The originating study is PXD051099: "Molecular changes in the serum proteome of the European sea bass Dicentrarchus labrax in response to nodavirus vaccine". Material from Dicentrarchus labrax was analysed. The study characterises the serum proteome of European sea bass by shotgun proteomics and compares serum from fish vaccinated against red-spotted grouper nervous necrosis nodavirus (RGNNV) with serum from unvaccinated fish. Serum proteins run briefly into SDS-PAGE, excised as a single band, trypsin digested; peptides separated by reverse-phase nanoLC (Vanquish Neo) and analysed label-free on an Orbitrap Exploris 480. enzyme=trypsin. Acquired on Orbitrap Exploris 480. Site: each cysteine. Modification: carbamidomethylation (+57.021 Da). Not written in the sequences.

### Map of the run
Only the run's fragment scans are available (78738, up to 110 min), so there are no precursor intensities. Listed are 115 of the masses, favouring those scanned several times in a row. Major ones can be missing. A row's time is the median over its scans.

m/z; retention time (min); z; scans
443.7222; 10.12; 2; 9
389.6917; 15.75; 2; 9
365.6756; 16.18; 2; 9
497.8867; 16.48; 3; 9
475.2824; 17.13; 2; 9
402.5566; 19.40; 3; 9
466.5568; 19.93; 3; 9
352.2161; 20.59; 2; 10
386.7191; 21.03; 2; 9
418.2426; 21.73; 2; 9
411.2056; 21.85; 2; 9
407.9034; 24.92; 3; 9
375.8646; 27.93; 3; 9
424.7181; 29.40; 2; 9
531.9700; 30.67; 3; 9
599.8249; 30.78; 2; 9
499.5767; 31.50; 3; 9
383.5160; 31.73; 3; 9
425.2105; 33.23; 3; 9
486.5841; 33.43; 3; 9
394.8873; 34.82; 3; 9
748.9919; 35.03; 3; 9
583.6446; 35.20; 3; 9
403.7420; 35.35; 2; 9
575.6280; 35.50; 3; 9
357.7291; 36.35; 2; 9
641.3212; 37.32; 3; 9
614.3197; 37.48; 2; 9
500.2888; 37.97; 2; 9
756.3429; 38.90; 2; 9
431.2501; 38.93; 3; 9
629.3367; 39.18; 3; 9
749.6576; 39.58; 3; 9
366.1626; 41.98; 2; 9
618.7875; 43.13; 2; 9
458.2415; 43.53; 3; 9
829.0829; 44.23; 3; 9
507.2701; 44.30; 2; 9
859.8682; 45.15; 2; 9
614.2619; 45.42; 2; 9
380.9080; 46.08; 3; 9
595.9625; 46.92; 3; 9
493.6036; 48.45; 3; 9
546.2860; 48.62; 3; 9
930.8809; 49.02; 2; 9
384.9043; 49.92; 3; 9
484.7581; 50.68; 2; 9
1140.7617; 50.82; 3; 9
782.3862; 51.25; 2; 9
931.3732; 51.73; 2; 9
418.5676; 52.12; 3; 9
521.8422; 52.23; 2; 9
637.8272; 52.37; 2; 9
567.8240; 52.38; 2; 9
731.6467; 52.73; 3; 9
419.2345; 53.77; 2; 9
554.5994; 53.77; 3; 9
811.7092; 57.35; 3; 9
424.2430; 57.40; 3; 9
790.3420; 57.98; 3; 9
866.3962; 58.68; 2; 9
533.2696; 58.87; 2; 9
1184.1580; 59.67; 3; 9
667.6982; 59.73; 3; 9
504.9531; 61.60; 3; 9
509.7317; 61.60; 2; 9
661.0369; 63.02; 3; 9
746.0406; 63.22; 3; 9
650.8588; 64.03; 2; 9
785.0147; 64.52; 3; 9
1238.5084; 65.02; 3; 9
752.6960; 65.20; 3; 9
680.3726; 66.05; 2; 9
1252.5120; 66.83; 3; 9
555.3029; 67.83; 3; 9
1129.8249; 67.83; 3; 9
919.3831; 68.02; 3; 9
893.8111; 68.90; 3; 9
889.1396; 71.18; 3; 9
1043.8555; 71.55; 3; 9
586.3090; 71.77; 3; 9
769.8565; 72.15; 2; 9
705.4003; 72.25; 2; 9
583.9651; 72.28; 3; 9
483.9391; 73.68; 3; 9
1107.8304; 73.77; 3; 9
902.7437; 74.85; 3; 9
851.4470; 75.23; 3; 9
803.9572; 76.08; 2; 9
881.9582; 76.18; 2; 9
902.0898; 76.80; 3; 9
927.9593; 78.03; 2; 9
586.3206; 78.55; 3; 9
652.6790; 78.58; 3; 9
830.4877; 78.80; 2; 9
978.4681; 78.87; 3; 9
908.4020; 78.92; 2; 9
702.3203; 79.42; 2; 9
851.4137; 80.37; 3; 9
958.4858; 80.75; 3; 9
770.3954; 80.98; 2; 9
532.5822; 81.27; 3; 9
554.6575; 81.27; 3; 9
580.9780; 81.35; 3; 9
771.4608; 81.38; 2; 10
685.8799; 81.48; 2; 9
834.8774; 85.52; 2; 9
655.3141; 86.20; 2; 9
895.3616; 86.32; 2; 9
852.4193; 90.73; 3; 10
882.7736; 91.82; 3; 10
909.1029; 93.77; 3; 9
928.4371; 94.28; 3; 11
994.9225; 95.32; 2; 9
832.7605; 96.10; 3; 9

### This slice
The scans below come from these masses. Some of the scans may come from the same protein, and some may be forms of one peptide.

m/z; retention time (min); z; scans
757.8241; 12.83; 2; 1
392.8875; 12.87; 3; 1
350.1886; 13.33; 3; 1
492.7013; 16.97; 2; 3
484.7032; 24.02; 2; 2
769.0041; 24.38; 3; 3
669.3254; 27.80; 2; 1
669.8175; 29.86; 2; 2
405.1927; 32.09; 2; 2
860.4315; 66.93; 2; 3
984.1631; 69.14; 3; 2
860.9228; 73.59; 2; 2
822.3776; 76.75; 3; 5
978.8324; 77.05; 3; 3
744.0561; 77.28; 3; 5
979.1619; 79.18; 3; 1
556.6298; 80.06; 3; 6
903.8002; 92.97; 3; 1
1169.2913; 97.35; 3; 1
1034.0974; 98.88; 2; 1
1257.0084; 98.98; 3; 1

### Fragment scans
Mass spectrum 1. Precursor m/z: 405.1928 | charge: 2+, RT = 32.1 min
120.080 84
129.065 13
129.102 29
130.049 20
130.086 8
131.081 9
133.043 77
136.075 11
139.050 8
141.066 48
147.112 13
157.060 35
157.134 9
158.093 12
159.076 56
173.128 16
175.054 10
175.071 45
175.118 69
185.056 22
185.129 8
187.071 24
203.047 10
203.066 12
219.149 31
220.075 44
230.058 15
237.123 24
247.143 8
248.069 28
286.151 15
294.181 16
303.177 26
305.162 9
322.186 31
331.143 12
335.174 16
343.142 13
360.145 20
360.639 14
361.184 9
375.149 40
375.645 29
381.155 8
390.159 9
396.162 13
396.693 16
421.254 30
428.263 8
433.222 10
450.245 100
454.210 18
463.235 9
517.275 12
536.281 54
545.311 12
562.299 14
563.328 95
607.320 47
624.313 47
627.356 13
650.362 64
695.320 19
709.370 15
Likeliest peptide: DSADVFR
P(correct): 0.85
From: Complement component 5 (A0A8P4K0Z8)
Annotated peaks: 120.080 -> imm F | 158.093 -> y1-NH3 | 175.071 -> a2 | 175.118 -> y1 | 185.056 -> b2-H2O | 203.066 -> b2 | 305.162 -> y2-NH3 | 322.186 -> y2 | 421.254 -> y3 | 536.281 -> y4 | 607.320 -> y5
Further peaks fit a co-eluting peptide: VFVQMGK [z=2] - 147.112 -> y1 | 247.143 -> b2 | 335.174 -> y3 | 463.235 -> y4 | 562.299 -> y5 | 709.370 -> y6

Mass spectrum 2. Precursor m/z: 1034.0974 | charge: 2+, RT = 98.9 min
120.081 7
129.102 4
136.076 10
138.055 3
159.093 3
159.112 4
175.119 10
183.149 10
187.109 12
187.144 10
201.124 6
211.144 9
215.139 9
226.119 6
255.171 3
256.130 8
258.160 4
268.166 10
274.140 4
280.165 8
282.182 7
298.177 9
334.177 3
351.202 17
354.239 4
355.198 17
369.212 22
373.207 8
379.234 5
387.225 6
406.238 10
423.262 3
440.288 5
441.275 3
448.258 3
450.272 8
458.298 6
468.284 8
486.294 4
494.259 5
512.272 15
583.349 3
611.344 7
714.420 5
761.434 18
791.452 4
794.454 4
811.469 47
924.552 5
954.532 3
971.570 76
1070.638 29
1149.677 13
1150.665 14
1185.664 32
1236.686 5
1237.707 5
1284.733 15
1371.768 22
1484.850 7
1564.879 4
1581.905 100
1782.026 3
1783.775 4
Likeliest peptide: VSVSLPLSVDVPLPYQVVR
P(correct): 0.99
From: Complement component 5 (A0A8P4K0Z8)
Annotated peaks: 136.076 -> imm Y | 159.112 -> a2 | 175.119 -> y1 | 183.149 -> int LP-CO | 187.109 -> b2 | 201.124 -> int SL | 211.144 -> int LP | 256.130 -> int SVS-H2O | 268.166 -> b3-H2O | 274.140 -> int SVS | 280.165 -> int SLP-H2O | 298.177 -> int SLP | 355.198 -> b4-H2O | 373.207 -> b4 | 387.225 -> int SVSL | 458.298 -> a5 | 468.284 -> b5-H2O | 486.294 -> b5 | 512.272 -> int PLSVD | 583.349 -> b6 | 611.344 -> int PLSVDV | 761.434 -> y6 | 791.452 -> y14 2+ | 971.570 -> y8 | 1070.638 -> y9 | 1185.664 -> y10 | 1284.733 -> y11 | 1371.768 -> y12 | 1484.850 -> y13 | 1564.879 -> y14-NH3 | 1581.905 -> y14 | 1782.026 -> y16

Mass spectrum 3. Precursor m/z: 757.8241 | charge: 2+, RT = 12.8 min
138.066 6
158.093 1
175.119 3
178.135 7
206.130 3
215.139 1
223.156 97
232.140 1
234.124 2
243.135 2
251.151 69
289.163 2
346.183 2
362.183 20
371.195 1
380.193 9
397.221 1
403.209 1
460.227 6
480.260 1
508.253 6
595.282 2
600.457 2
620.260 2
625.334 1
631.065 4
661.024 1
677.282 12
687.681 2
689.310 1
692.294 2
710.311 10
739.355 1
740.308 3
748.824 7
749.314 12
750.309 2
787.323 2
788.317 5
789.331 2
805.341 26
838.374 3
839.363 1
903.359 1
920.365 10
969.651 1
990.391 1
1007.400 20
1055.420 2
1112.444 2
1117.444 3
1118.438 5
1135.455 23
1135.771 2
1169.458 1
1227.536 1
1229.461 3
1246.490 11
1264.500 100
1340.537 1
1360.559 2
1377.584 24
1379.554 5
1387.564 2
Likeliest peptide: HIEQSDQGCGGGGGR
P(correct): 0.99
From: Complement component 5 (A0A8P4K0Z8)
Annotated peaks: 158.093 -> y1-NH3 | 175.119 -> y1 | 215.139 -> int IE-CO | 223.156 -> a2 | 232.140 -> y2 | 243.135 -> int IE | 251.151 -> b2 | 289.163 -> y3 | 346.183 -> y4 | 362.183 -> b3-H2O | 371.195 -> int IEQ | 380.193 -> b3 | 403.209 -> y5 | 460.227 -> y6 | 480.260 -> a4 | 508.253 -> b4 | 595.282 -> b5 | 620.260 -> y7 | 677.282 -> y8 | 692.294 -> b6-H2O | 710.311 -> b6 | 748.824 -> parent-H2O 2+ | 749.314 -> parent-NH3 2+ | 788.317 -> y9-NH3 | 805.341 -> y9 | 838.374 -> b7 | 920.365 -> y10 | 1007.400 -> y11 | 1055.420 -> b9 | 1112.444 -> b10 | 1117.444 -> y12-H2O | 1118.438 -> y12-NH3 | 1135.455 -> y12 | 1169.458 -> b11 | 1246.490 -> y13-H2O | 1264.500 -> y13 | 1340.537 -> b14 | 1360.559 -> y14-NH3 | 1377.584 -> y14

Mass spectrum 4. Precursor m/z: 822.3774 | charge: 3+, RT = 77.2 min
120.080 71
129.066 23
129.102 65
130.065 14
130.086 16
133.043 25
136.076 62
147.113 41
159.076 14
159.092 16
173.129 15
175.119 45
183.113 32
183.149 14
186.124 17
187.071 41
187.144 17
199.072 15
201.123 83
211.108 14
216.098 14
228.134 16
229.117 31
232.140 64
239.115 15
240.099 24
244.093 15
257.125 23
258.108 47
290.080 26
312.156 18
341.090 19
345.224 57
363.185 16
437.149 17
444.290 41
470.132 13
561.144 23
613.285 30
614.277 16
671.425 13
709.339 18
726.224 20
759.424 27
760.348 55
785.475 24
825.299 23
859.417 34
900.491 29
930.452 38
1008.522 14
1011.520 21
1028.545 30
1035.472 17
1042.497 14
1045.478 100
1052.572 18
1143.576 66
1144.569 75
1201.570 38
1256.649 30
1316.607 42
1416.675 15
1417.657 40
Likeliest peptide: ECCEFVQQQLDQDNNLVLGR
P(correct): 0.99
From: Complement component 5 (A0A8P4K0Z8)
Annotated peaks: 120.080 -> imm F | 133.043 -> imm C(cam) | 175.119 -> y1 | 232.140 -> y2 | 290.080 -> b2 | 345.224 -> y3 | 437.149 -> int CEF | 444.290 -> y4 | 561.144 -> b4-H2O | 671.425 -> y6 | 726.224 -> b5 | 785.475 -> y7 | 825.299 -> b6 | 900.491 -> y8 | 1008.522 -> y17 2+ | 1011.520 -> y9-NH3 | 1028.545 -> y9 | 1143.576 -> y10 | 1256.649 -> y11

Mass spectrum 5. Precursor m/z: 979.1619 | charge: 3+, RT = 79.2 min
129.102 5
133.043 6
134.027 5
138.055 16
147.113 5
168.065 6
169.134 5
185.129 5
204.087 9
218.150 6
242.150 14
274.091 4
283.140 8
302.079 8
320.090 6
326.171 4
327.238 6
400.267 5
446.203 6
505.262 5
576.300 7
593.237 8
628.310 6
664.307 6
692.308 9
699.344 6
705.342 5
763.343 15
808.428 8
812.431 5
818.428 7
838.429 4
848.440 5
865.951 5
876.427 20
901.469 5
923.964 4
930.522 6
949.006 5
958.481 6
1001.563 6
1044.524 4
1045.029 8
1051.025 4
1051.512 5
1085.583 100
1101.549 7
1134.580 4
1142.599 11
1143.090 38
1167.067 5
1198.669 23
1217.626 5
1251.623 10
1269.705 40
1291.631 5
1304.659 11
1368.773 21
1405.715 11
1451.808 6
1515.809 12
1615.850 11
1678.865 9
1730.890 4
Likeliest peptide: LAGLTFMTNANAN[Deamidated]PLTSSEACTAVVRPK
P(correct): 0.95
From: Complement component 5 (A0A8P4K0Z8)
Annotated peaks: 129.102 -> y1-H2O | 133.043 -> imm C(cam) | 147.113 -> y1 | 185.129 -> b2 | 242.150 -> b3 | 400.267 -> y3 | 808.428 -> y15 2+ | 865.951 -> y16 2+ | 901.469 -> y17 2+ | 930.522 -> y8 | 958.481 -> y18 2+ | 1001.563 -> y9 | 1051.025 -> y20 2+ | 1101.549 -> y21 2+ | 1167.067 -> y22 2+ | 1217.626 -> y11 | 1304.659 -> y12 | 1405.715 -> y13 | 1615.850 -> y15 | 1730.890 -> y16

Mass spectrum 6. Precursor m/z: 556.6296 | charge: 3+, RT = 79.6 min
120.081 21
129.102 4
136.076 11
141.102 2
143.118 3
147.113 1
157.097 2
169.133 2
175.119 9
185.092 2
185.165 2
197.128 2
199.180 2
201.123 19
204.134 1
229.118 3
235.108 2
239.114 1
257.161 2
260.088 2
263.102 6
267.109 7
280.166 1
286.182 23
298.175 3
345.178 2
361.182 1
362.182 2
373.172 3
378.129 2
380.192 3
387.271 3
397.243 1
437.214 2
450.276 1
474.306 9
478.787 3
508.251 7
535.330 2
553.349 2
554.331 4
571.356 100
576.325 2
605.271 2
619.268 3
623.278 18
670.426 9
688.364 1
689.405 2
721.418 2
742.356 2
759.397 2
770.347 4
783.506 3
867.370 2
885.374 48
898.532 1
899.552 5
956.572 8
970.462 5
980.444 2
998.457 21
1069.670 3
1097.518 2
Likeliest peptide: HELGADFDLVPSLVR
P(correct): 0.99
From: Complement component 5 (A0A8P4K0Z8)
Annotated peaks: 120.081 -> imm F | 157.097 -> int PS-CO | 169.133 -> int VP-CO | 175.119 -> y1 | 185.092 -> int PS | 197.128 -> int VP | 201.123 -> int SL | 229.118 -> int DL | 235.108 -> int DF-CO | 239.114 -> a2 | 257.161 -> y2-NH3 | 263.102 -> int DF | 267.109 -> b2 | 280.166 -> int PSL-H2O | 286.182 -> y5 2+ | 298.175 -> int PSL | 362.182 -> b3-H2O | 378.129 -> int DFD | 380.192 -> b3 | 387.271 -> y3 | 397.243 -> int LVPS | 437.214 -> b4 | 474.306 -> y4 | 508.251 -> b5 | 553.349 -> y5-H2O | 554.331 -> y5-NH3 | 571.356 -> y5 | 605.271 -> b6-H2O | 623.278 -> b6 | 670.426 -> y6 | 742.356 -> a7 | 770.347 -> b7 | 783.506 -> y7 | 867.370 -> b8-H2O | 885.374 -> b8 | 898.532 -> y8 | 970.462 -> a9 | 980.444 -> b9-H2O | 998.457 -> b9 | 1097.518 -> b10

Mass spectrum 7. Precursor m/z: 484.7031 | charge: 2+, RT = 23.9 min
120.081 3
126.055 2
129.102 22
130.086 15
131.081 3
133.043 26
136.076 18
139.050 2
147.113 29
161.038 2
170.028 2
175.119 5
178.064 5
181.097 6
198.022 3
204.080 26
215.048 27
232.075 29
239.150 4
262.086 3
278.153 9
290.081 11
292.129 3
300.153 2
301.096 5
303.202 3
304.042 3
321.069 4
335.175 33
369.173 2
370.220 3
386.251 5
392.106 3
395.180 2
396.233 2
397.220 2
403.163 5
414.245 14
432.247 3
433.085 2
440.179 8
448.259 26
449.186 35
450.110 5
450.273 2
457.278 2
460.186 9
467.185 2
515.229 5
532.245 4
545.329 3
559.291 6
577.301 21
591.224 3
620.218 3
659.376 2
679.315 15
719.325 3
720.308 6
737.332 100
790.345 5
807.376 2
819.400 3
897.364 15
Likeliest peptide: ACCELGMK
P(correct): 0.99
From: Complement component 5 (A0A8P4K0Z8)
Annotated peaks: 129.102 -> y1-H2O | 130.086 -> y1-NH3 | 133.043 -> imm C(cam) | 147.113 -> y1 | 204.080 -> a2 | 232.075 -> b2 | 262.086 -> int CE-CO | 278.153 -> y2 | 290.081 -> int CE | 300.153 -> int ELG | 321.069 -> int CC | 335.175 -> y3 | 369.173 -> y6 2+ | 392.106 -> b3 | 403.163 -> int CEL | 440.179 -> y7-H2O 2+ | 448.259 -> y4 | 449.186 -> y7 2+ | 450.110 -> int CCE | 460.186 -> int CELG | 559.291 -> y5-H2O | 577.301 -> y5 | 719.325 -> y6-H2O | 720.308 -> y6-NH3 | 737.332 -> y6 | 897.364 -> y7
Further peaks fit a co-eluting peptide: KVDAAM[Oxidation]CNIEGVK [z=3] - 303.202 -> y3 | 432.247 -> y4 | 545.329 -> y5 | 659.376 -> y6 | 819.400 -> y7

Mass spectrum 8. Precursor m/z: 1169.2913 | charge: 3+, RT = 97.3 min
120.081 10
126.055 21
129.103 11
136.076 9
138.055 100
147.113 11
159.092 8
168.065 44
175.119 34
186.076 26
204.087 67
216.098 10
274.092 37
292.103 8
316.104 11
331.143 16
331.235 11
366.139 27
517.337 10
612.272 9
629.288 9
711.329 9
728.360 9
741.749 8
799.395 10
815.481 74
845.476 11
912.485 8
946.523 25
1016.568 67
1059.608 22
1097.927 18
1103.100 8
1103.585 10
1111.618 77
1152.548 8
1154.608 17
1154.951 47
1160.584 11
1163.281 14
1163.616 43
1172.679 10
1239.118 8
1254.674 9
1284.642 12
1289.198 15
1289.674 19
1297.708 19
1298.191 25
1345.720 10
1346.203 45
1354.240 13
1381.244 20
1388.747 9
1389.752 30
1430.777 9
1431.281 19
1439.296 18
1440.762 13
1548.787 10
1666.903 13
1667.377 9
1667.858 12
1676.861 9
Likeliest peptide: TNQDGLVALSAVDSGLFTLRPTYRDPVTMVLR
P(correct): 0.90
From: Complement component 5 (A0A8P4K0Z8)
Annotated peaks: 120.081 -> imm F | 136.076 -> imm Y | 175.119 -> y1 | 216.098 -> b2 | 612.272 -> b6-NH3 | 629.288 -> b6 | 711.329 -> b7-NH3 | 728.360 -> b7 | 799.395 -> b8 | 815.481 -> y7 | 912.485 -> b9 | 1103.100 -> y19-NH3 2+ | 1111.618 -> y19 2+ | 1163.281 -> parent-H2O 3+ | 1163.616 -> parent-NH3 3+ | 1284.642 -> b13 | 1289.198 -> y23-NH3 2+ | 1297.708 -> y23 2+ | 1345.720 -> y24-NH3 2+ | 1346.203 -> b25 2+ | 1354.240 -> y24 2+ | 1381.244 -> y25-NH3 2+ | 1389.752 -> y25 2+ | 1430.777 -> y26-NH3 2+ | 1431.281 -> y26-NH3 2+ isotope | 1439.296 -> y26 2+

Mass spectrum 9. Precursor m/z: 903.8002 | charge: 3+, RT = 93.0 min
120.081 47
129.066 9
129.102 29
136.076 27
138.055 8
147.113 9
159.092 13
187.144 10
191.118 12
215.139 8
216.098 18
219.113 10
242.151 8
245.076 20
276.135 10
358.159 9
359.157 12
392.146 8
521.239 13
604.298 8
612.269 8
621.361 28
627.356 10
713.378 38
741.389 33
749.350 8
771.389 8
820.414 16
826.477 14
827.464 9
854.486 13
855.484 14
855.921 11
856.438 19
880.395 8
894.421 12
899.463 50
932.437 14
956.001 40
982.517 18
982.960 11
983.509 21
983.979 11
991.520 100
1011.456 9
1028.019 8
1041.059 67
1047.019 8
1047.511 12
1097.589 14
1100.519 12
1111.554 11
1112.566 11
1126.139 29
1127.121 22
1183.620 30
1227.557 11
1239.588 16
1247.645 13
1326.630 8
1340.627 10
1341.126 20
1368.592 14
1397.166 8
Against scan 8, the neutral mass is about 796.47 Da lighter. Recurring here: scan 8's b2. Shifted by that mass, divided by the ion's charge: scan 8's y19 2+ to 713.378 (y12 2+ here), y23 2+ to 899.463 (y16 2+ here), y24 2+ to 956.001 (y17 2+ here), y25 2+ to 991.520 (y18 2+ here), y26 2+ to 1041.059 (y19 2+ here).
Likeliest peptide: TNQDGLVALSAVDSGLFTLRPTYRD
P(correct): 0.90
From: Complement component 5 (A0A8P4K0Z8)
Annotated peaks: 120.081 -> imm F | 136.076 -> imm Y | 187.144 -> int TL-CO | 215.139 -> int TL | 216.098 -> b2 | 359.157 -> int VDSG | 612.269 -> b6-NH3 | 713.378 -> y12 2+ | 820.414 -> y14 2+ | 899.463 -> y16 2+ | 956.001 -> y17 2+ | 982.517 -> y18-H2O 2+ | 991.520 -> y18 2+ | 1041.059 -> y19 2+ | 1097.589 -> y20 2+ | 1183.620 -> y22 2+ | 1247.645 -> y23 2+

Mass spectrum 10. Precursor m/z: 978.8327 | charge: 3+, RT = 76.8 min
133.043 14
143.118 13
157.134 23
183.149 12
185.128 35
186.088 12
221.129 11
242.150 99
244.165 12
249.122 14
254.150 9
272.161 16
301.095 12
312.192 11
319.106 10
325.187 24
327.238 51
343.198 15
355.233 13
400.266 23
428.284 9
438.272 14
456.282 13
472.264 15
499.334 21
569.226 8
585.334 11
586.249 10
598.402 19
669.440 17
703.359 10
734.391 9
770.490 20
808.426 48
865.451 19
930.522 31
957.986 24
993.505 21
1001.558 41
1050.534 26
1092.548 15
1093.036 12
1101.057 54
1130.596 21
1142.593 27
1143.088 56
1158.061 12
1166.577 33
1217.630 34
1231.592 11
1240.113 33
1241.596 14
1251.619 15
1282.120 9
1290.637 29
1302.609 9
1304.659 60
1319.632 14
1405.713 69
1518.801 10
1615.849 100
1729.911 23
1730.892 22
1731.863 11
Compared with scan 5, this peptide measures about 0.99 Da lighter. The peaks in common include scan 5's y3, y8, y9, y11, y12, y13, y15 and y15 2+. Shifted by that mass, divided by the ion's charge: that scan's y16 to 1729.911, y16 2+ to 865.451, y18 2+ to 957.986, y20 2+ to 1050.534, y21 2+ to 1101.057.
Likeliest peptide: LAGLTFMTNANANPLTSSEACTAVVRPK
P(correct): 0.99
From: Complement component 5 (A0A8P4K0Z8)
Annotated peaks: 133.043 -> imm C(cam) | 157.134 -> a2 | 185.128 -> b2 | 186.088 -> int NA | 221.129 -> int TF-CO | 242.150 -> b3 | 244.165 -> y2 | 249.122 -> int TF | 254.150 -> int GLT-H2O | 272.161 -> int GLT | 312.192 -> int PLT | 325.187 -> int NPL | 327.238 -> a4 | 343.198 -> int AGLT | 355.233 -> b4 | 400.266 -> y3 | 428.284 -> a5 | 438.272 -> b5-H2O | 456.282 -> b5 | 499.334 -> y4 | 585.334 -> b6-H2O | 598.402 -> y5 | 669.440 -> y6 | 703.359 -> y13 2+ | 734.391 -> b7 | 770.490 -> y7 | 808.426 -> y15 2+ | 865.451 -> y16 2+ | 930.522 -> y8 | 957.986 -> y18 2+ | 993.505 -> y19 2+ | 1001.558 -> y9 | 1050.534 -> y20 2+ | 1092.548 -> y21-NH3 2+ | 1101.057 -> y21 2+ | 1130.596 -> y10 | 1158.061 -> y22-NH3 2+ | 1166.577 -> y22 2+ | 1217.630 -> y11 | 1231.592 -> y23-NH3 2+ | 1240.113 -> y23 2+ | 1282.120 -> y24-NH3 2+ | 1290.637 -> y24 2+ | 1302.609 -> b13-NH3 | 1304.659 -> y12 | 1319.632 -> b13 | 1405.713 -> y13 | 1518.801 -> y14 | 1615.849 -> y15 | 1729.911 -> y16

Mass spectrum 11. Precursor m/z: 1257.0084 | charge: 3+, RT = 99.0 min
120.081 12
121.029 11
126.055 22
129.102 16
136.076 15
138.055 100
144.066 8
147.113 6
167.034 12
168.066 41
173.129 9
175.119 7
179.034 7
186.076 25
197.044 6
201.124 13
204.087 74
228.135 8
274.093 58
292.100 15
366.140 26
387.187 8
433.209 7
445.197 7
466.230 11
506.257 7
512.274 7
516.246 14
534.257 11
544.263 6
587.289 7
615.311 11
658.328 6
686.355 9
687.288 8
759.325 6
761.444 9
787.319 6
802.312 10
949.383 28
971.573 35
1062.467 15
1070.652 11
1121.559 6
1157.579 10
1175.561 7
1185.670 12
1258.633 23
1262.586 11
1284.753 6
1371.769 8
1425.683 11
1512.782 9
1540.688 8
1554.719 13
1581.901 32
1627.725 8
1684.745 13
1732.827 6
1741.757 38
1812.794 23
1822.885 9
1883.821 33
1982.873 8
Relative to scan 2, this peptide measures about 1701.82 Da heavier. The peaks in common include that scan's y1, y6, y8, y9, y10, y11, y12 and y14.
Likeliest peptide: AVGMFQN[Deamidated]GICVAEPVKVSVSLPLSVDVPLPYQVVR
P(correct): 0.85
From: Complement component 5 (A0A8P4K0Z8)
Annotated peaks: 120.081 -> imm F | 136.076 -> imm Y | 175.119 -> y1 | 228.135 -> b3 | 761.444 -> y6 | 971.573 -> y8 | 1070.652 -> y9 | 1185.670 -> y10 | 1284.753 -> y11 | 1371.769 -> y12 | 1581.901 -> y14

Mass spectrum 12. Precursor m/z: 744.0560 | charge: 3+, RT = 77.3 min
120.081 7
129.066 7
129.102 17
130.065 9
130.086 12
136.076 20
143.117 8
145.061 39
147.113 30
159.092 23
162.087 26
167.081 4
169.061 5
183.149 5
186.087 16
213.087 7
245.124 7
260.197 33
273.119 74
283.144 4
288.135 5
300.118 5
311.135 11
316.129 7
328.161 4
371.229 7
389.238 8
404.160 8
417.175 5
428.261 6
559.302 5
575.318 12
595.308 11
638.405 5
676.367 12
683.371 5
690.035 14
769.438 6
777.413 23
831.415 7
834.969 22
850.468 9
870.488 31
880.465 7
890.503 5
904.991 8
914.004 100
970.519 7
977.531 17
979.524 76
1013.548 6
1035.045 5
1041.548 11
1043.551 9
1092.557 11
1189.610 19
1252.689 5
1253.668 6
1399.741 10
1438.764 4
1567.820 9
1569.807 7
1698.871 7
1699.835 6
Likeliest peptide: SGQMSAIRPLPDSLTTWEIK
P(correct): 0.99
From: Complement component 5 (A0A8P4K0Z8)
Annotated peaks: 129.102 -> y1-H2O | 130.086 -> y1-NH3 | 145.061 -> b2 | 147.113 -> y1 | 159.092 -> imm W | 186.087 -> int GQ | 213.087 -> int PD | 245.124 -> a3 | 260.197 -> y2 | 273.119 -> b3 | 288.135 -> int TW | 300.118 -> int PDS | 316.129 -> int WE | 371.229 -> y3-H2O | 389.238 -> y3 | 404.160 -> b4 | 417.175 -> int TWE | 428.261 -> int SAIR | 575.318 -> y4 | 595.308 -> y10 2+ | 676.367 -> y5 | 777.413 -> y6 | 831.415 -> b8 | 834.969 -> y14 2+ | 870.488 -> y15 2+ | 890.503 -> y7 | 904.991 -> y16-H2O 2+ | 914.004 -> y16 2+ | 970.519 -> y17-H2O 2+ | 977.531 -> y8 | 979.524 -> y17 2+ | 1035.045 -> y18-NH3 2+ | 1041.548 -> b10 | 1043.551 -> y18 2+ | 1092.557 -> y9 | 1189.610 -> y10 | 1399.741 -> y12

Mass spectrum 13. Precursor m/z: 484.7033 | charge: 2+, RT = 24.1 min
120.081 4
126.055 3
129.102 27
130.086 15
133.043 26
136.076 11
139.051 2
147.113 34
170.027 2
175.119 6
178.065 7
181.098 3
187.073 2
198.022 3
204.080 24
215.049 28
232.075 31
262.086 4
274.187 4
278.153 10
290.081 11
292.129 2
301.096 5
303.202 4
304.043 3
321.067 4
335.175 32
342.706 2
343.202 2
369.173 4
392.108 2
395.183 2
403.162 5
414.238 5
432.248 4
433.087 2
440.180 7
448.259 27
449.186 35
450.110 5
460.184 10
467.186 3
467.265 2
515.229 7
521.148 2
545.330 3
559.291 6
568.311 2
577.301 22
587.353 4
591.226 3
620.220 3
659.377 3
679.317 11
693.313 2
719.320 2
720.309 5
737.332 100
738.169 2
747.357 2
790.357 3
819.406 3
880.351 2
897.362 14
The same precursor as scan 7 and at about the same time. The peaks in common include scan 7's y2, y3, y4, y5, y6, y6 2+, y7 and y7 2+.
Likeliest peptide: ACCELGMK
P(correct): 0.99
From: Complement component 5 (A0A8P4K0Z8)
Annotated peaks: 129.102 -> y1-H2O | 130.086 -> y1-NH3 | 133.043 -> imm C(cam) | 147.113 -> y1 | 204.080 -> a2 | 232.075 -> b2 | 262.086 -> int CE-CO | 278.153 -> y2 | 290.081 -> int CE | 321.067 -> int CC | 335.175 -> y3 | 369.173 -> y6 2+ | 392.108 -> b3 | 403.162 -> int CEL | 440.180 -> y7-H2O 2+ | 448.259 -> y4 | 449.186 -> y7 2+ | 450.110 -> int CCE | 460.184 -> int CELG | 521.148 -> b4 | 559.291 -> y5-H2O | 577.301 -> y5 | 719.320 -> y6-H2O | 720.309 -> y6-NH3 | 737.332 -> y6 | 897.362 -> y7
Further peaks fit a co-eluting peptide: KVDAAM[Oxidation]CNIEGVK [z=3] - 303.202 -> y3 | 414.238 -> b4 | 432.248 -> y4 | 545.330 -> y5 | 659.377 -> y6 | 819.406 -> y7

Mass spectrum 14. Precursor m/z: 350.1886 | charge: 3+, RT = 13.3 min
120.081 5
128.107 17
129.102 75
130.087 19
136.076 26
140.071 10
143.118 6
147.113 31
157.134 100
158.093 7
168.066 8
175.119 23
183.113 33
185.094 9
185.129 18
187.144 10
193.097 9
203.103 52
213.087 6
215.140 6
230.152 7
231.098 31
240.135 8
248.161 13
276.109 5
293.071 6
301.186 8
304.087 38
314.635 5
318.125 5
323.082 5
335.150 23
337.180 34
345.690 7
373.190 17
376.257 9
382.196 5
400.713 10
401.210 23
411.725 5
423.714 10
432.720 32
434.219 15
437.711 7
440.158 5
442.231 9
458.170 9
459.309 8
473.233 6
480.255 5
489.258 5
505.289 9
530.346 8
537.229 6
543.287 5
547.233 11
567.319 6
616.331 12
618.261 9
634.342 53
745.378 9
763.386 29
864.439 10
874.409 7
Likeliest peptide: ALTEEEKTK
P(correct): 0.99
From: Complement component 5 (A0A8P4K0Z8)
Annotated peaks: 129.102 -> y1-H2O | 130.087 -> y1-NH3 | 147.113 -> y1 | 157.134 -> a2 | 185.129 -> b2 | 187.144 -> int LT-CO | 203.103 -> int TE-CO | 213.087 -> int TE-H2O | 215.140 -> int LT | 230.152 -> y2-H2O | 231.098 -> int TE | 248.161 -> y2 | 373.190 -> y6-H2O 2+ | 376.257 -> y3 | 382.196 -> y6 2+ | 423.714 -> y7-H2O 2+ | 432.720 -> y7 2+ | 480.255 -> y8-H2O 2+ | 489.258 -> y8 2+ | 616.331 -> y5-H2O | 634.342 -> y5 | 745.378 -> y6-H2O | 763.386 -> y6 | 864.439 -> y7

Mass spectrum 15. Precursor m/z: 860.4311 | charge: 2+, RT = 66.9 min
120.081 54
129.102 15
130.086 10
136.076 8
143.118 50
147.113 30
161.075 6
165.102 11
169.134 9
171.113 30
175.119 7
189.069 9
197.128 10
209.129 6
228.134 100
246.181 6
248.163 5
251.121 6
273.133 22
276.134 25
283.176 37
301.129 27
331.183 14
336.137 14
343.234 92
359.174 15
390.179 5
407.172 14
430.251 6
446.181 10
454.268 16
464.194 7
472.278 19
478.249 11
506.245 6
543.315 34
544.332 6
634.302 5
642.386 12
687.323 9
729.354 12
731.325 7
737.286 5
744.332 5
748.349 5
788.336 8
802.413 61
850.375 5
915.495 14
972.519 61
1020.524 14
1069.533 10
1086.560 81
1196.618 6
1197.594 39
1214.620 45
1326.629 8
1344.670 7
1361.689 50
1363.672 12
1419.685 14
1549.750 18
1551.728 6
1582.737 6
Likeliest peptide: AVGMFQNGICVAEPVK
P(correct): 0.99
From: Complement component 5 (A0A8P4K0Z8)
Annotated peaks: 120.081 -> imm F | 129.102 -> y1-H2O | 130.086 -> y1-NH3 | 143.118 -> a2 | 147.113 -> y1 | 161.075 -> int GM-CO | 169.134 -> int PV-CO | 171.113 -> b2 | 189.069 -> int GM | 197.128 -> int PV | 228.134 -> b3 | 246.181 -> y2 | 276.134 -> int FQ | 336.137 -> int GMF | 343.234 -> y3 | 359.174 -> b4 | 390.179 -> int FQN | 407.172 -> int MFQ | 454.268 -> y4-H2O | 472.278 -> y4 | 478.249 -> y9-NH3 2+ | 506.245 -> b5 | 543.315 -> y5 | 634.302 -> b6 | 642.386 -> y6 | 731.325 -> b7-NH3 | 748.349 -> b7 | 788.336 -> b8-NH3 | 802.413 -> y7 | 915.495 -> y8 | 972.519 -> y9 | 1069.533 -> y10-NH3 | 1086.560 -> y10 | 1196.618 -> y11-H2O | 1197.594 -> y11-NH3 | 1214.620 -> y11 | 1344.670 -> y12-NH3 | 1361.689 -> y12 | 1549.750 -> y14
Further peaks fit a co-eluting peptide: HYYSGEIFNVDFTK [z=2] - 248.163 -> y2 | 301.129 -> b2 | 464.194 -> b3 | 737.286 -> b6 | 850.375 -> b7 | 1419.685 -> y12 | 1582.737 -> y13

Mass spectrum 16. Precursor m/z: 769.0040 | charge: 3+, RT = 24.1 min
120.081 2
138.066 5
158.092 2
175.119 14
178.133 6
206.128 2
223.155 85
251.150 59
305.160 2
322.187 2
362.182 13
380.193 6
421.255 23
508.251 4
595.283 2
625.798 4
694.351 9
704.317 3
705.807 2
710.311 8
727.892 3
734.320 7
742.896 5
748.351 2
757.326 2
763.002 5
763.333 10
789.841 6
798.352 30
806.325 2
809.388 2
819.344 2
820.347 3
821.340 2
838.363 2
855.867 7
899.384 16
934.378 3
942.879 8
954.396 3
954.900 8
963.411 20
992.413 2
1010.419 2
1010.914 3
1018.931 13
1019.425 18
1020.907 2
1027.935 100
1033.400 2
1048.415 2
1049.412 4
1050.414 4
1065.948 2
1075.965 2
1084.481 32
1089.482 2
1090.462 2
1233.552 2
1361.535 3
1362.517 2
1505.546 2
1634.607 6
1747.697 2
Relative to scan 3, this peptide measures about 790.36 Da heavier. Recurring here: that scan's b2, b3, b4, b5, b6, b7 and y1.
Likeliest peptide: HIEQSDQGCGGGGGRDSADVFR
P(correct): 0.99
From: Complement component 5 (A0A8P4K0Z8)
Annotated peaks: 120.081 -> imm F | 158.092 -> y1-NH3 | 175.119 -> y1 | 223.155 -> a2 | 251.150 -> b2 | 305.160 -> y2-NH3 | 322.187 -> y2 | 362.182 -> b3-H2O | 380.193 -> b3 | 421.255 -> y3 | 508.251 -> b4 | 595.283 -> b5 | 625.798 -> y13 2+ | 694.351 -> y6 | 705.807 -> y14 2+ | 710.311 -> b6 | 734.320 -> y15 2+ | 763.002 -> parent-H2O 3+ | 763.333 -> parent-NH3 3+ | 789.841 -> y16-NH3 2+ | 798.352 -> y16 2+ | 806.325 -> b16 2+ | 821.340 -> b7-NH3 | 838.363 -> b7 | 855.867 -> y17 2+ | 899.384 -> y18 2+ | 942.879 -> b19 2+ | 954.900 -> y19-NH3 2+ | 963.411 -> y19 2+ | 992.413 -> b20 2+ | 1018.931 -> y20-H2O 2+ | 1019.425 -> y20-NH3 2+ | 1027.935 -> y20 2+ | 1065.948 -> b21 2+ | 1075.965 -> y21-NH3 2+ | 1084.481 -> y21 2+ | 1233.552 -> y13-NH3

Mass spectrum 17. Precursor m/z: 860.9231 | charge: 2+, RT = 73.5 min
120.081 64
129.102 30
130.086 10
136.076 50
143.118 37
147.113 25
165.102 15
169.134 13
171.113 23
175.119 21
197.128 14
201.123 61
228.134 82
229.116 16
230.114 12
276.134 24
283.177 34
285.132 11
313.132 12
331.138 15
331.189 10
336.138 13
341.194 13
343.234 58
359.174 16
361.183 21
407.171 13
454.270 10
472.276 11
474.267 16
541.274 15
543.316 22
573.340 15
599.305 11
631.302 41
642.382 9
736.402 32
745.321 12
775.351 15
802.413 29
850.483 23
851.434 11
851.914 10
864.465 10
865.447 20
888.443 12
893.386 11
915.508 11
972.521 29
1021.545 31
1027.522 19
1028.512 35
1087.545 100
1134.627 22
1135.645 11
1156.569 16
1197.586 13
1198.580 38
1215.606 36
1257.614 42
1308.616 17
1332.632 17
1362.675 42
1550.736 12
Compared with scan 15, this peptide measures about 0.98 Da heavier. The peaks in common include that scan's b4, y1, y3, y4, y5, y6, y7 and y9. Shifted by that mass: scan 15's y10 to 1087.545, y11 to 1215.606, y12 to 1362.675, y14 to 1550.736.
Likeliest peptide: AVGMFQN[Deamidated]GICVAEPVK
P(correct): 0.99
From: Complement component 5 (A0A8P4K0Z8)
Annotated peaks: 120.081 -> imm F | 129.102 -> y1-H2O | 130.086 -> y1-NH3 | 143.118 -> a2 | 147.113 -> y1 | 169.134 -> int PV-CO | 171.113 -> b2 | 197.128 -> int PV | 228.134 -> b3 | 276.134 -> int FQ | 336.138 -> int GMF | 343.234 -> y3 | 359.174 -> b4 | 454.270 -> y4-H2O | 472.276 -> y4 | 543.316 -> y5 | 599.305 -> y11-H2O 2+ | 642.382 -> y6 | 802.413 -> y7 | 851.914 -> parent-H2O 2+ | 972.521 -> y9 | 1087.545 -> y10 | 1197.586 -> y11-H2O | 1198.580 -> y11-NH3 | 1215.606 -> y11 | 1362.675 -> y12 | 1550.736 -> y14

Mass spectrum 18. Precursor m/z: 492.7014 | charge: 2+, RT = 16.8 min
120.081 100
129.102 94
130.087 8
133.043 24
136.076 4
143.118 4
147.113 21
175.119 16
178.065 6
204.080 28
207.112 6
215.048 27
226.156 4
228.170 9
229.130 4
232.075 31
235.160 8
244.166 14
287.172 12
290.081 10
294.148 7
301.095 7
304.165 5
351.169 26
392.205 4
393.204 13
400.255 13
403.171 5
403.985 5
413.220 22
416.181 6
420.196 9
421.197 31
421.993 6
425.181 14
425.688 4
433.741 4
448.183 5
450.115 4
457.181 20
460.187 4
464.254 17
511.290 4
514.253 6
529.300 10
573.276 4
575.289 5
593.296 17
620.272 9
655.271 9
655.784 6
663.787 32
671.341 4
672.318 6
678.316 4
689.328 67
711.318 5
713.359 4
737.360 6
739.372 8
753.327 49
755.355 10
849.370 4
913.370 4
Compared with scan 13, this peptide measures about 16.00 Da heavier. Shared peaks include that scan's b2 and y1. Moved by the same mass: that scan's y2 to 294.148, y3 to 351.169, y4 to 464.254, y5 to 593.296, y6 to 753.327.
Likeliest peptide: ACCELGM[Oxidation]K
P(correct): 0.99
From: Complement component 5 (A0A8P4K0Z8)
Annotated peaks: 129.102 -> y1-H2O | 130.087 -> y1-NH3 | 133.043 -> imm C(cam) | 147.113 -> y1 | 204.080 -> a2 | 232.075 -> b2 | 287.172 -> y3-CH4SO | 294.148 -> y2 | 351.169 -> y3 | 400.255 -> y4-CH4SO | 425.181 -> y7-CH4SO 2+ | 450.115 -> int CCE | 457.181 -> y7 2+ | 460.187 -> int CELG | 464.254 -> y4 | 529.300 -> y5-CH4SO | 575.289 -> y5-H2O | 593.296 -> y5 | 689.328 -> y6-CH4SO | 753.327 -> y6

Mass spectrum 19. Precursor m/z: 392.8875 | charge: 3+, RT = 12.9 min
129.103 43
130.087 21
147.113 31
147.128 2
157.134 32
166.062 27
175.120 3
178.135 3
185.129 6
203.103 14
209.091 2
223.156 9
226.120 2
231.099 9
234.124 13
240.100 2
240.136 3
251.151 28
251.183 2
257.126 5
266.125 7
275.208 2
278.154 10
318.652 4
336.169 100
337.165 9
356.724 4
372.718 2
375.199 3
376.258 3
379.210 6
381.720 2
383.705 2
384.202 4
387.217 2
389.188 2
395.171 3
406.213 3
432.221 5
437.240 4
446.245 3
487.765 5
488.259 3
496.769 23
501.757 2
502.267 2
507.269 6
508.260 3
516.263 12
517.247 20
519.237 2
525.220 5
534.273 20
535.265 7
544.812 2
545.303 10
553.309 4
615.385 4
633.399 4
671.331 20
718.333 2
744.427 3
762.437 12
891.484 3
Against scan 14, this peptide measures about 128.10 Da heavier. Shared peaks include that scan's b2 and y1. Moved by the same mass, divided by the ion's charge: that scan's y2 to 376.258 (y3 here), y5 to 762.437 (y6 here), y6 to 891.484 (y7 here), y6 2+ to 446.245 (y7 2+ here), y7 2+ to 496.769 (y8 2+ here).
Likeliest peptide: ALTEEEKTKK
P(correct): 0.99
From: Complement component 5 (A0A8P4K0Z8)
Annotated peaks: 129.103 -> y1-H2O | 130.087 -> y1-NH3 | 147.113 -> y1 | 157.134 -> a2 | 185.129 -> b2 | 275.208 -> y2 | 372.718 -> y6-H2O 2+ | 376.258 -> y3 | 381.720 -> y6 2+ | 387.217 -> parent-NH3 3+ | 437.240 -> y7-H2O 2+ | 446.245 -> y7 2+ | 487.765 -> y8-H2O 2+ | 488.259 -> y8-NH3 2+ | 496.769 -> y8 2+ | 507.269 -> b9-NH3 2+ | 553.309 -> y9 2+ | 615.385 -> y5-H2O | 633.399 -> y5 | 744.427 -> y6-H2O | 762.437 -> y6 | 891.484 -> y7

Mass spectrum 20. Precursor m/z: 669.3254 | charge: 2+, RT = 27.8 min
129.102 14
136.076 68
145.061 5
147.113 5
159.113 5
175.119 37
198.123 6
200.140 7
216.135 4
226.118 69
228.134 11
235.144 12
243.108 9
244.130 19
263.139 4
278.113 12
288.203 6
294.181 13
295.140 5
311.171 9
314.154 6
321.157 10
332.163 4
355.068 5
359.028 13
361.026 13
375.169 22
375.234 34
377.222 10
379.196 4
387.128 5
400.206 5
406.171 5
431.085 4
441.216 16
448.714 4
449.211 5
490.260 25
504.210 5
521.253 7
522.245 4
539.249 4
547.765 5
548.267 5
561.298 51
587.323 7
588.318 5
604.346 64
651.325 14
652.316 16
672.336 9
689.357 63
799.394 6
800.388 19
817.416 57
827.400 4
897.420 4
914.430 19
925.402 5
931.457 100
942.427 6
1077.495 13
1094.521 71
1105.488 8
Likeliest peptide: GSVYNQQADSIR
P(correct): 0.99
From: Complement component 5 (A0A8P4K0Z8)
Annotated peaks: 136.076 -> imm Y | 145.061 -> b2 | 175.119 -> y1 | 216.135 -> a3 | 226.118 -> b3-H2O | 235.144 -> int VY-CO | 243.108 -> int NQ | 244.130 -> b3 | 263.139 -> int VY | 278.113 -> int YN | 288.203 -> y2 | 375.234 -> y3 | 400.206 -> y7-H2O 2+ | 406.171 -> int YNQ | 490.260 -> y4 | 504.210 -> b5-NH3 | 539.249 -> y9-NH3 2+ | 547.765 -> y9 2+ | 548.267 -> y9 2+ isotope | 561.298 -> y5 | 672.336 -> y6-NH3 | 689.357 -> y6 | 800.388 -> y7-NH3 | 817.416 -> y7 | 914.430 -> y8-NH3 | 931.457 -> y8 | 1077.495 -> y9-NH3 | 1094.521 -> y9

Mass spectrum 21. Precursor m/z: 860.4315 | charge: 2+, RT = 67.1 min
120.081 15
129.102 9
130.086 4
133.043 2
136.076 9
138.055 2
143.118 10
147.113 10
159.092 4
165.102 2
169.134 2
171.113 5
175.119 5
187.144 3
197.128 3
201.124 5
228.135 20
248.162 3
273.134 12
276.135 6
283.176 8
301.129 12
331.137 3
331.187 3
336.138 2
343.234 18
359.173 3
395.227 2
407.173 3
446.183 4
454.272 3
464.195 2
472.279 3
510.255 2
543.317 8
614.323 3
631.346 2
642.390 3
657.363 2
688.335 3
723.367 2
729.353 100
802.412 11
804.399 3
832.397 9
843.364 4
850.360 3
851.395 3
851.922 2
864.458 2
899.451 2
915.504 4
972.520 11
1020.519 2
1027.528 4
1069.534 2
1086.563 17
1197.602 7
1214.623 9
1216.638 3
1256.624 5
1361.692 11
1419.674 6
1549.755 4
Same precursor as scan 15 and at about the same time. Shared peaks include scan 15's y6, y7, y8, y9, y10, y11, y12 and y14.
Likeliest peptide: AVGMFQNGICVAEPVK
P(correct): 0.99
From: Complement component 5 (A0A8P4K0Z8)
Annotated peaks: 120.081 -> imm F | 129.102 -> y1-H2O | 130.086 -> y1-NH3 | 133.043 -> imm C(cam) | 143.118 -> a2 | 147.113 -> y1 | 169.134 -> int PV-CO | 171.113 -> b2 | 197.128 -> int PV | 228.135 -> b3 | 276.135 -> int FQ | 336.138 -> int GMF | 343.234 -> y3 | 359.173 -> b4 | 407.173 -> int MFQ | 454.272 -> y4-H2O | 472.279 -> y4 | 543.317 -> y5 | 642.390 -> y6 | 802.412 -> y7 | 851.922 -> parent-NH3 2+ | 915.504 -> y8 | 972.520 -> y9 | 1069.534 -> y10-NH3 | 1086.563 -> y10 | 1197.602 -> y11-NH3 | 1214.623 -> y11 | 1361.692 -> y12 | 1549.755 -> y14
Further peaks fit a co-eluting peptide: HYYSGEIFNVDFTK [z=2] - 248.162 -> y2 | 301.129 -> b2 | 395.227 -> y3 | 464.195 -> b3 | 510.255 -> y4 | 723.367 -> y6 | 1256.624 -> y11 | 1419.674 -> y12

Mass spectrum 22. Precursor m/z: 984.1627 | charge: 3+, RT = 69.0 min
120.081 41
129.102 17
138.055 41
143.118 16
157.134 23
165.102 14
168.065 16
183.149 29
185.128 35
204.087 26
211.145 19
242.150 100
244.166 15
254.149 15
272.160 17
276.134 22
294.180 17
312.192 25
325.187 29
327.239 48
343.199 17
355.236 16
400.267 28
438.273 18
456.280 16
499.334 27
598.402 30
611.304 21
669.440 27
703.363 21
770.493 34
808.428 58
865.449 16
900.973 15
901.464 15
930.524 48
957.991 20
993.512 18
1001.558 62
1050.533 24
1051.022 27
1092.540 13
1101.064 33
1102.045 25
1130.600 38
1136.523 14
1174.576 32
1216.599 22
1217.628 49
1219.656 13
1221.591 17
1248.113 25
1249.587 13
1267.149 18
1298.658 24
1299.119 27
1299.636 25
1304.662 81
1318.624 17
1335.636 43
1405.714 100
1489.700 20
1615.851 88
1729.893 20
Compared with scan 10, the neutral mass is about 15.99 Da heavier. Shared peaks include scan 10's y15, y15 2+, y16, y16 2+, y18 2+, y19 2+, y20 2+ and y21 2+. Moved by the same mass, divided by the ion's charge: scan 10's b13 to 1335.636, y22 2+ to 1174.576, y23 2+ to 1248.113.
Likeliest peptide: LAGLTFM[Oxidation]TNANANPLTSSEACTAVVRPK
P(correct): 0.99
From: Complement component 5 (A0A8P4K0Z8)
Annotated peaks: 120.081 -> imm F | 129.102 -> y1-H2O | 157.134 -> a2 | 183.149 -> int PL-CO | 185.128 -> b2 | 211.145 -> int PL | 242.150 -> b3 | 244.166 -> y2 | 254.149 -> int GLT-H2O | 272.160 -> int GLT | 294.180 -> int PLT-H2O | 312.192 -> int PLT | 325.187 -> int NPL | 327.239 -> a4 | 343.199 -> int AGLT | 355.236 -> b4 | 400.267 -> y3 | 438.273 -> b5-H2O | 456.280 -> b5 | 499.334 -> y4 | 598.402 -> y5 | 669.440 -> y6 | 703.363 -> y13 2+ | 770.493 -> y7 | 808.428 -> y15 2+ | 865.449 -> y16 2+ | 900.973 -> y17 2+ | 930.524 -> y8 | 957.991 -> y18 2+ | 993.512 -> y19 2+ | 1001.558 -> y9 | 1050.533 -> y20 2+ | 1092.540 -> y21-NH3 2+ | 1101.064 -> y21 2+ | 1130.600 -> y10 | 1174.576 -> y22 2+ | 1217.628 -> y11 | 1221.591 -> b12 | 1248.113 -> y23 2+ | 1304.662 -> y12 | 1318.624 -> b13-NH3 | 1335.636 -> b13 | 1405.714 -> y13 | 1615.851 -> y15 | 1729.893 -> y16

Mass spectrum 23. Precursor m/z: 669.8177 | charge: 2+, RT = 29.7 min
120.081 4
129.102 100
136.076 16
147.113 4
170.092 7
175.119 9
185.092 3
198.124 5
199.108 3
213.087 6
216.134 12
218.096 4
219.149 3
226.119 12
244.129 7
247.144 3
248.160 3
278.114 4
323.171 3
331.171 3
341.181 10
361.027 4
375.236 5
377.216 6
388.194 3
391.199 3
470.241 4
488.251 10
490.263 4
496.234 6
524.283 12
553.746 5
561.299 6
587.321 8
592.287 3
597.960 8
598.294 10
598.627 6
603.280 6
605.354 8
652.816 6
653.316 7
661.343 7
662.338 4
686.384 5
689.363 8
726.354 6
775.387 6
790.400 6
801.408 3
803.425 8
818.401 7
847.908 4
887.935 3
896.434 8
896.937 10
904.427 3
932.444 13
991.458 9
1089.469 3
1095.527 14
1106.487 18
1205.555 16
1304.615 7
Relative to scan 20, the neutral mass is about 0.98 Da heavier. Recurring here: scan 20's b3, y1, y3, y4, y5 and y6. Shifted by that mass: that scan's y7 to 818.401, y8 to 932.444.
Likeliest peptide: GSVYNQ[Deamidated]QADSIR
P(correct): 0.95
From: Complement component 5 (A0A8P4K0Z8)
Annotated peaks: 136.076 -> imm Y | 175.119 -> y1 | 216.134 -> a3 | 226.119 -> b3-H2O | 244.129 -> b3 | 375.236 -> y3 | 490.263 -> y4 | 561.299 -> y5 | 689.363 -> y6 | 818.401 -> y7 | 932.444 -> y8

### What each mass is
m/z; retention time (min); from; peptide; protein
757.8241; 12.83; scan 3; HIEQSDQGCGGGGGR; Complement component 5 (A0A8P4K0Z8)
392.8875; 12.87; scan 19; ALTEEEKTKK; Complement component 5 (A0A8P4K0Z8)
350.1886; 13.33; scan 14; ALTEEEKTK; Complement component 5 (A0A8P4K0Z8)
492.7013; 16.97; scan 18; ACCELGM[Oxidation]K; Complement component 5 (A0A8P4K0Z8)
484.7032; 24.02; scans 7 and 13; ACCELGMK; Complement component 5 (A0A8P4K0Z8)
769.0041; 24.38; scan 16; HIEQSDQGCGGGGGRDSADVFR; Complement component 5 (A0A8P4K0Z8)
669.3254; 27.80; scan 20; GSVYNQQADSIR; Complement component 5 (A0A8P4K0Z8)
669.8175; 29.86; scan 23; GSVYNQ[Deamidated]QADSIR; Complement component 5 (A0A8P4K0Z8)
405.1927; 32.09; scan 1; DSADVFR; Complement component 5 (A0A8P4K0Z8)
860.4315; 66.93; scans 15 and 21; AVGMFQNGICVAEPVK; Complement component 5 (A0A8P4K0Z8)
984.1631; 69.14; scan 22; LAGLTFM[Oxidation]TNANANPLTSSEACTAVVRPK; Complement component 5 (A0A8P4K0Z8)
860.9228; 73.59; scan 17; AVGMFQN[Deamidated]GICVAEPVK; Complement component 5 (A0A8P4K0Z8)
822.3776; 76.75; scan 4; ECCEFVQQQLDQDNNLVLGR; Complement component 5 (A0A8P4K0Z8)
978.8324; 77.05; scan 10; LAGLTFMTNANANPLTSSEACTAVVRPK; Complement component 5 (A0A8P4K0Z8)
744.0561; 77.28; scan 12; SGQMSAIRPLPDSLTTWEIK; Complement component 5 (A0A8P4K0Z8)
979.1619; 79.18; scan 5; LAGLTFMTNANAN[Deamidated]PLTSSEACTAVVRPK; Complement component 5 (A0A8P4K0Z8)
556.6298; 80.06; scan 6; HELGADFDLVPSLVR; Complement component 5 (A0A8P4K0Z8)
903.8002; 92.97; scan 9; TNQDGLVALSAVDSGLFTLRPTYRD; Complement component 5 (A0A8P4K0Z8)
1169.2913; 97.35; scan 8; TNQDGLVALSAVDSGLFTLRPTYRDPVTMVLR; Complement component 5 (A0A8P4K0Z8)
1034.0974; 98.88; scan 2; VSVSLPLSVDVPLPYQVVR; Complement component 5 (A0A8P4K0Z8)
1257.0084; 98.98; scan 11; AVGMFQN[Deamidated]GICVAEPVKVSVSLPLSVDVPLPYQVVR; Complement component 5 (A0A8P4K0Z8)

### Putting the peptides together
- Scans 1, 2, 3, 4, 5, 6, 7, 8, 9, 10, 11, 12, 13, 14, 15, 16, 17, 18, 19, 20, 21, 22 and 23: 16 peptides of Complement component 5 (A0A8P4K0Z8). These scans cover residues 635-716, 718-727, 736-743, 771-805, 821-875 and 883-894 of its 1730 residues.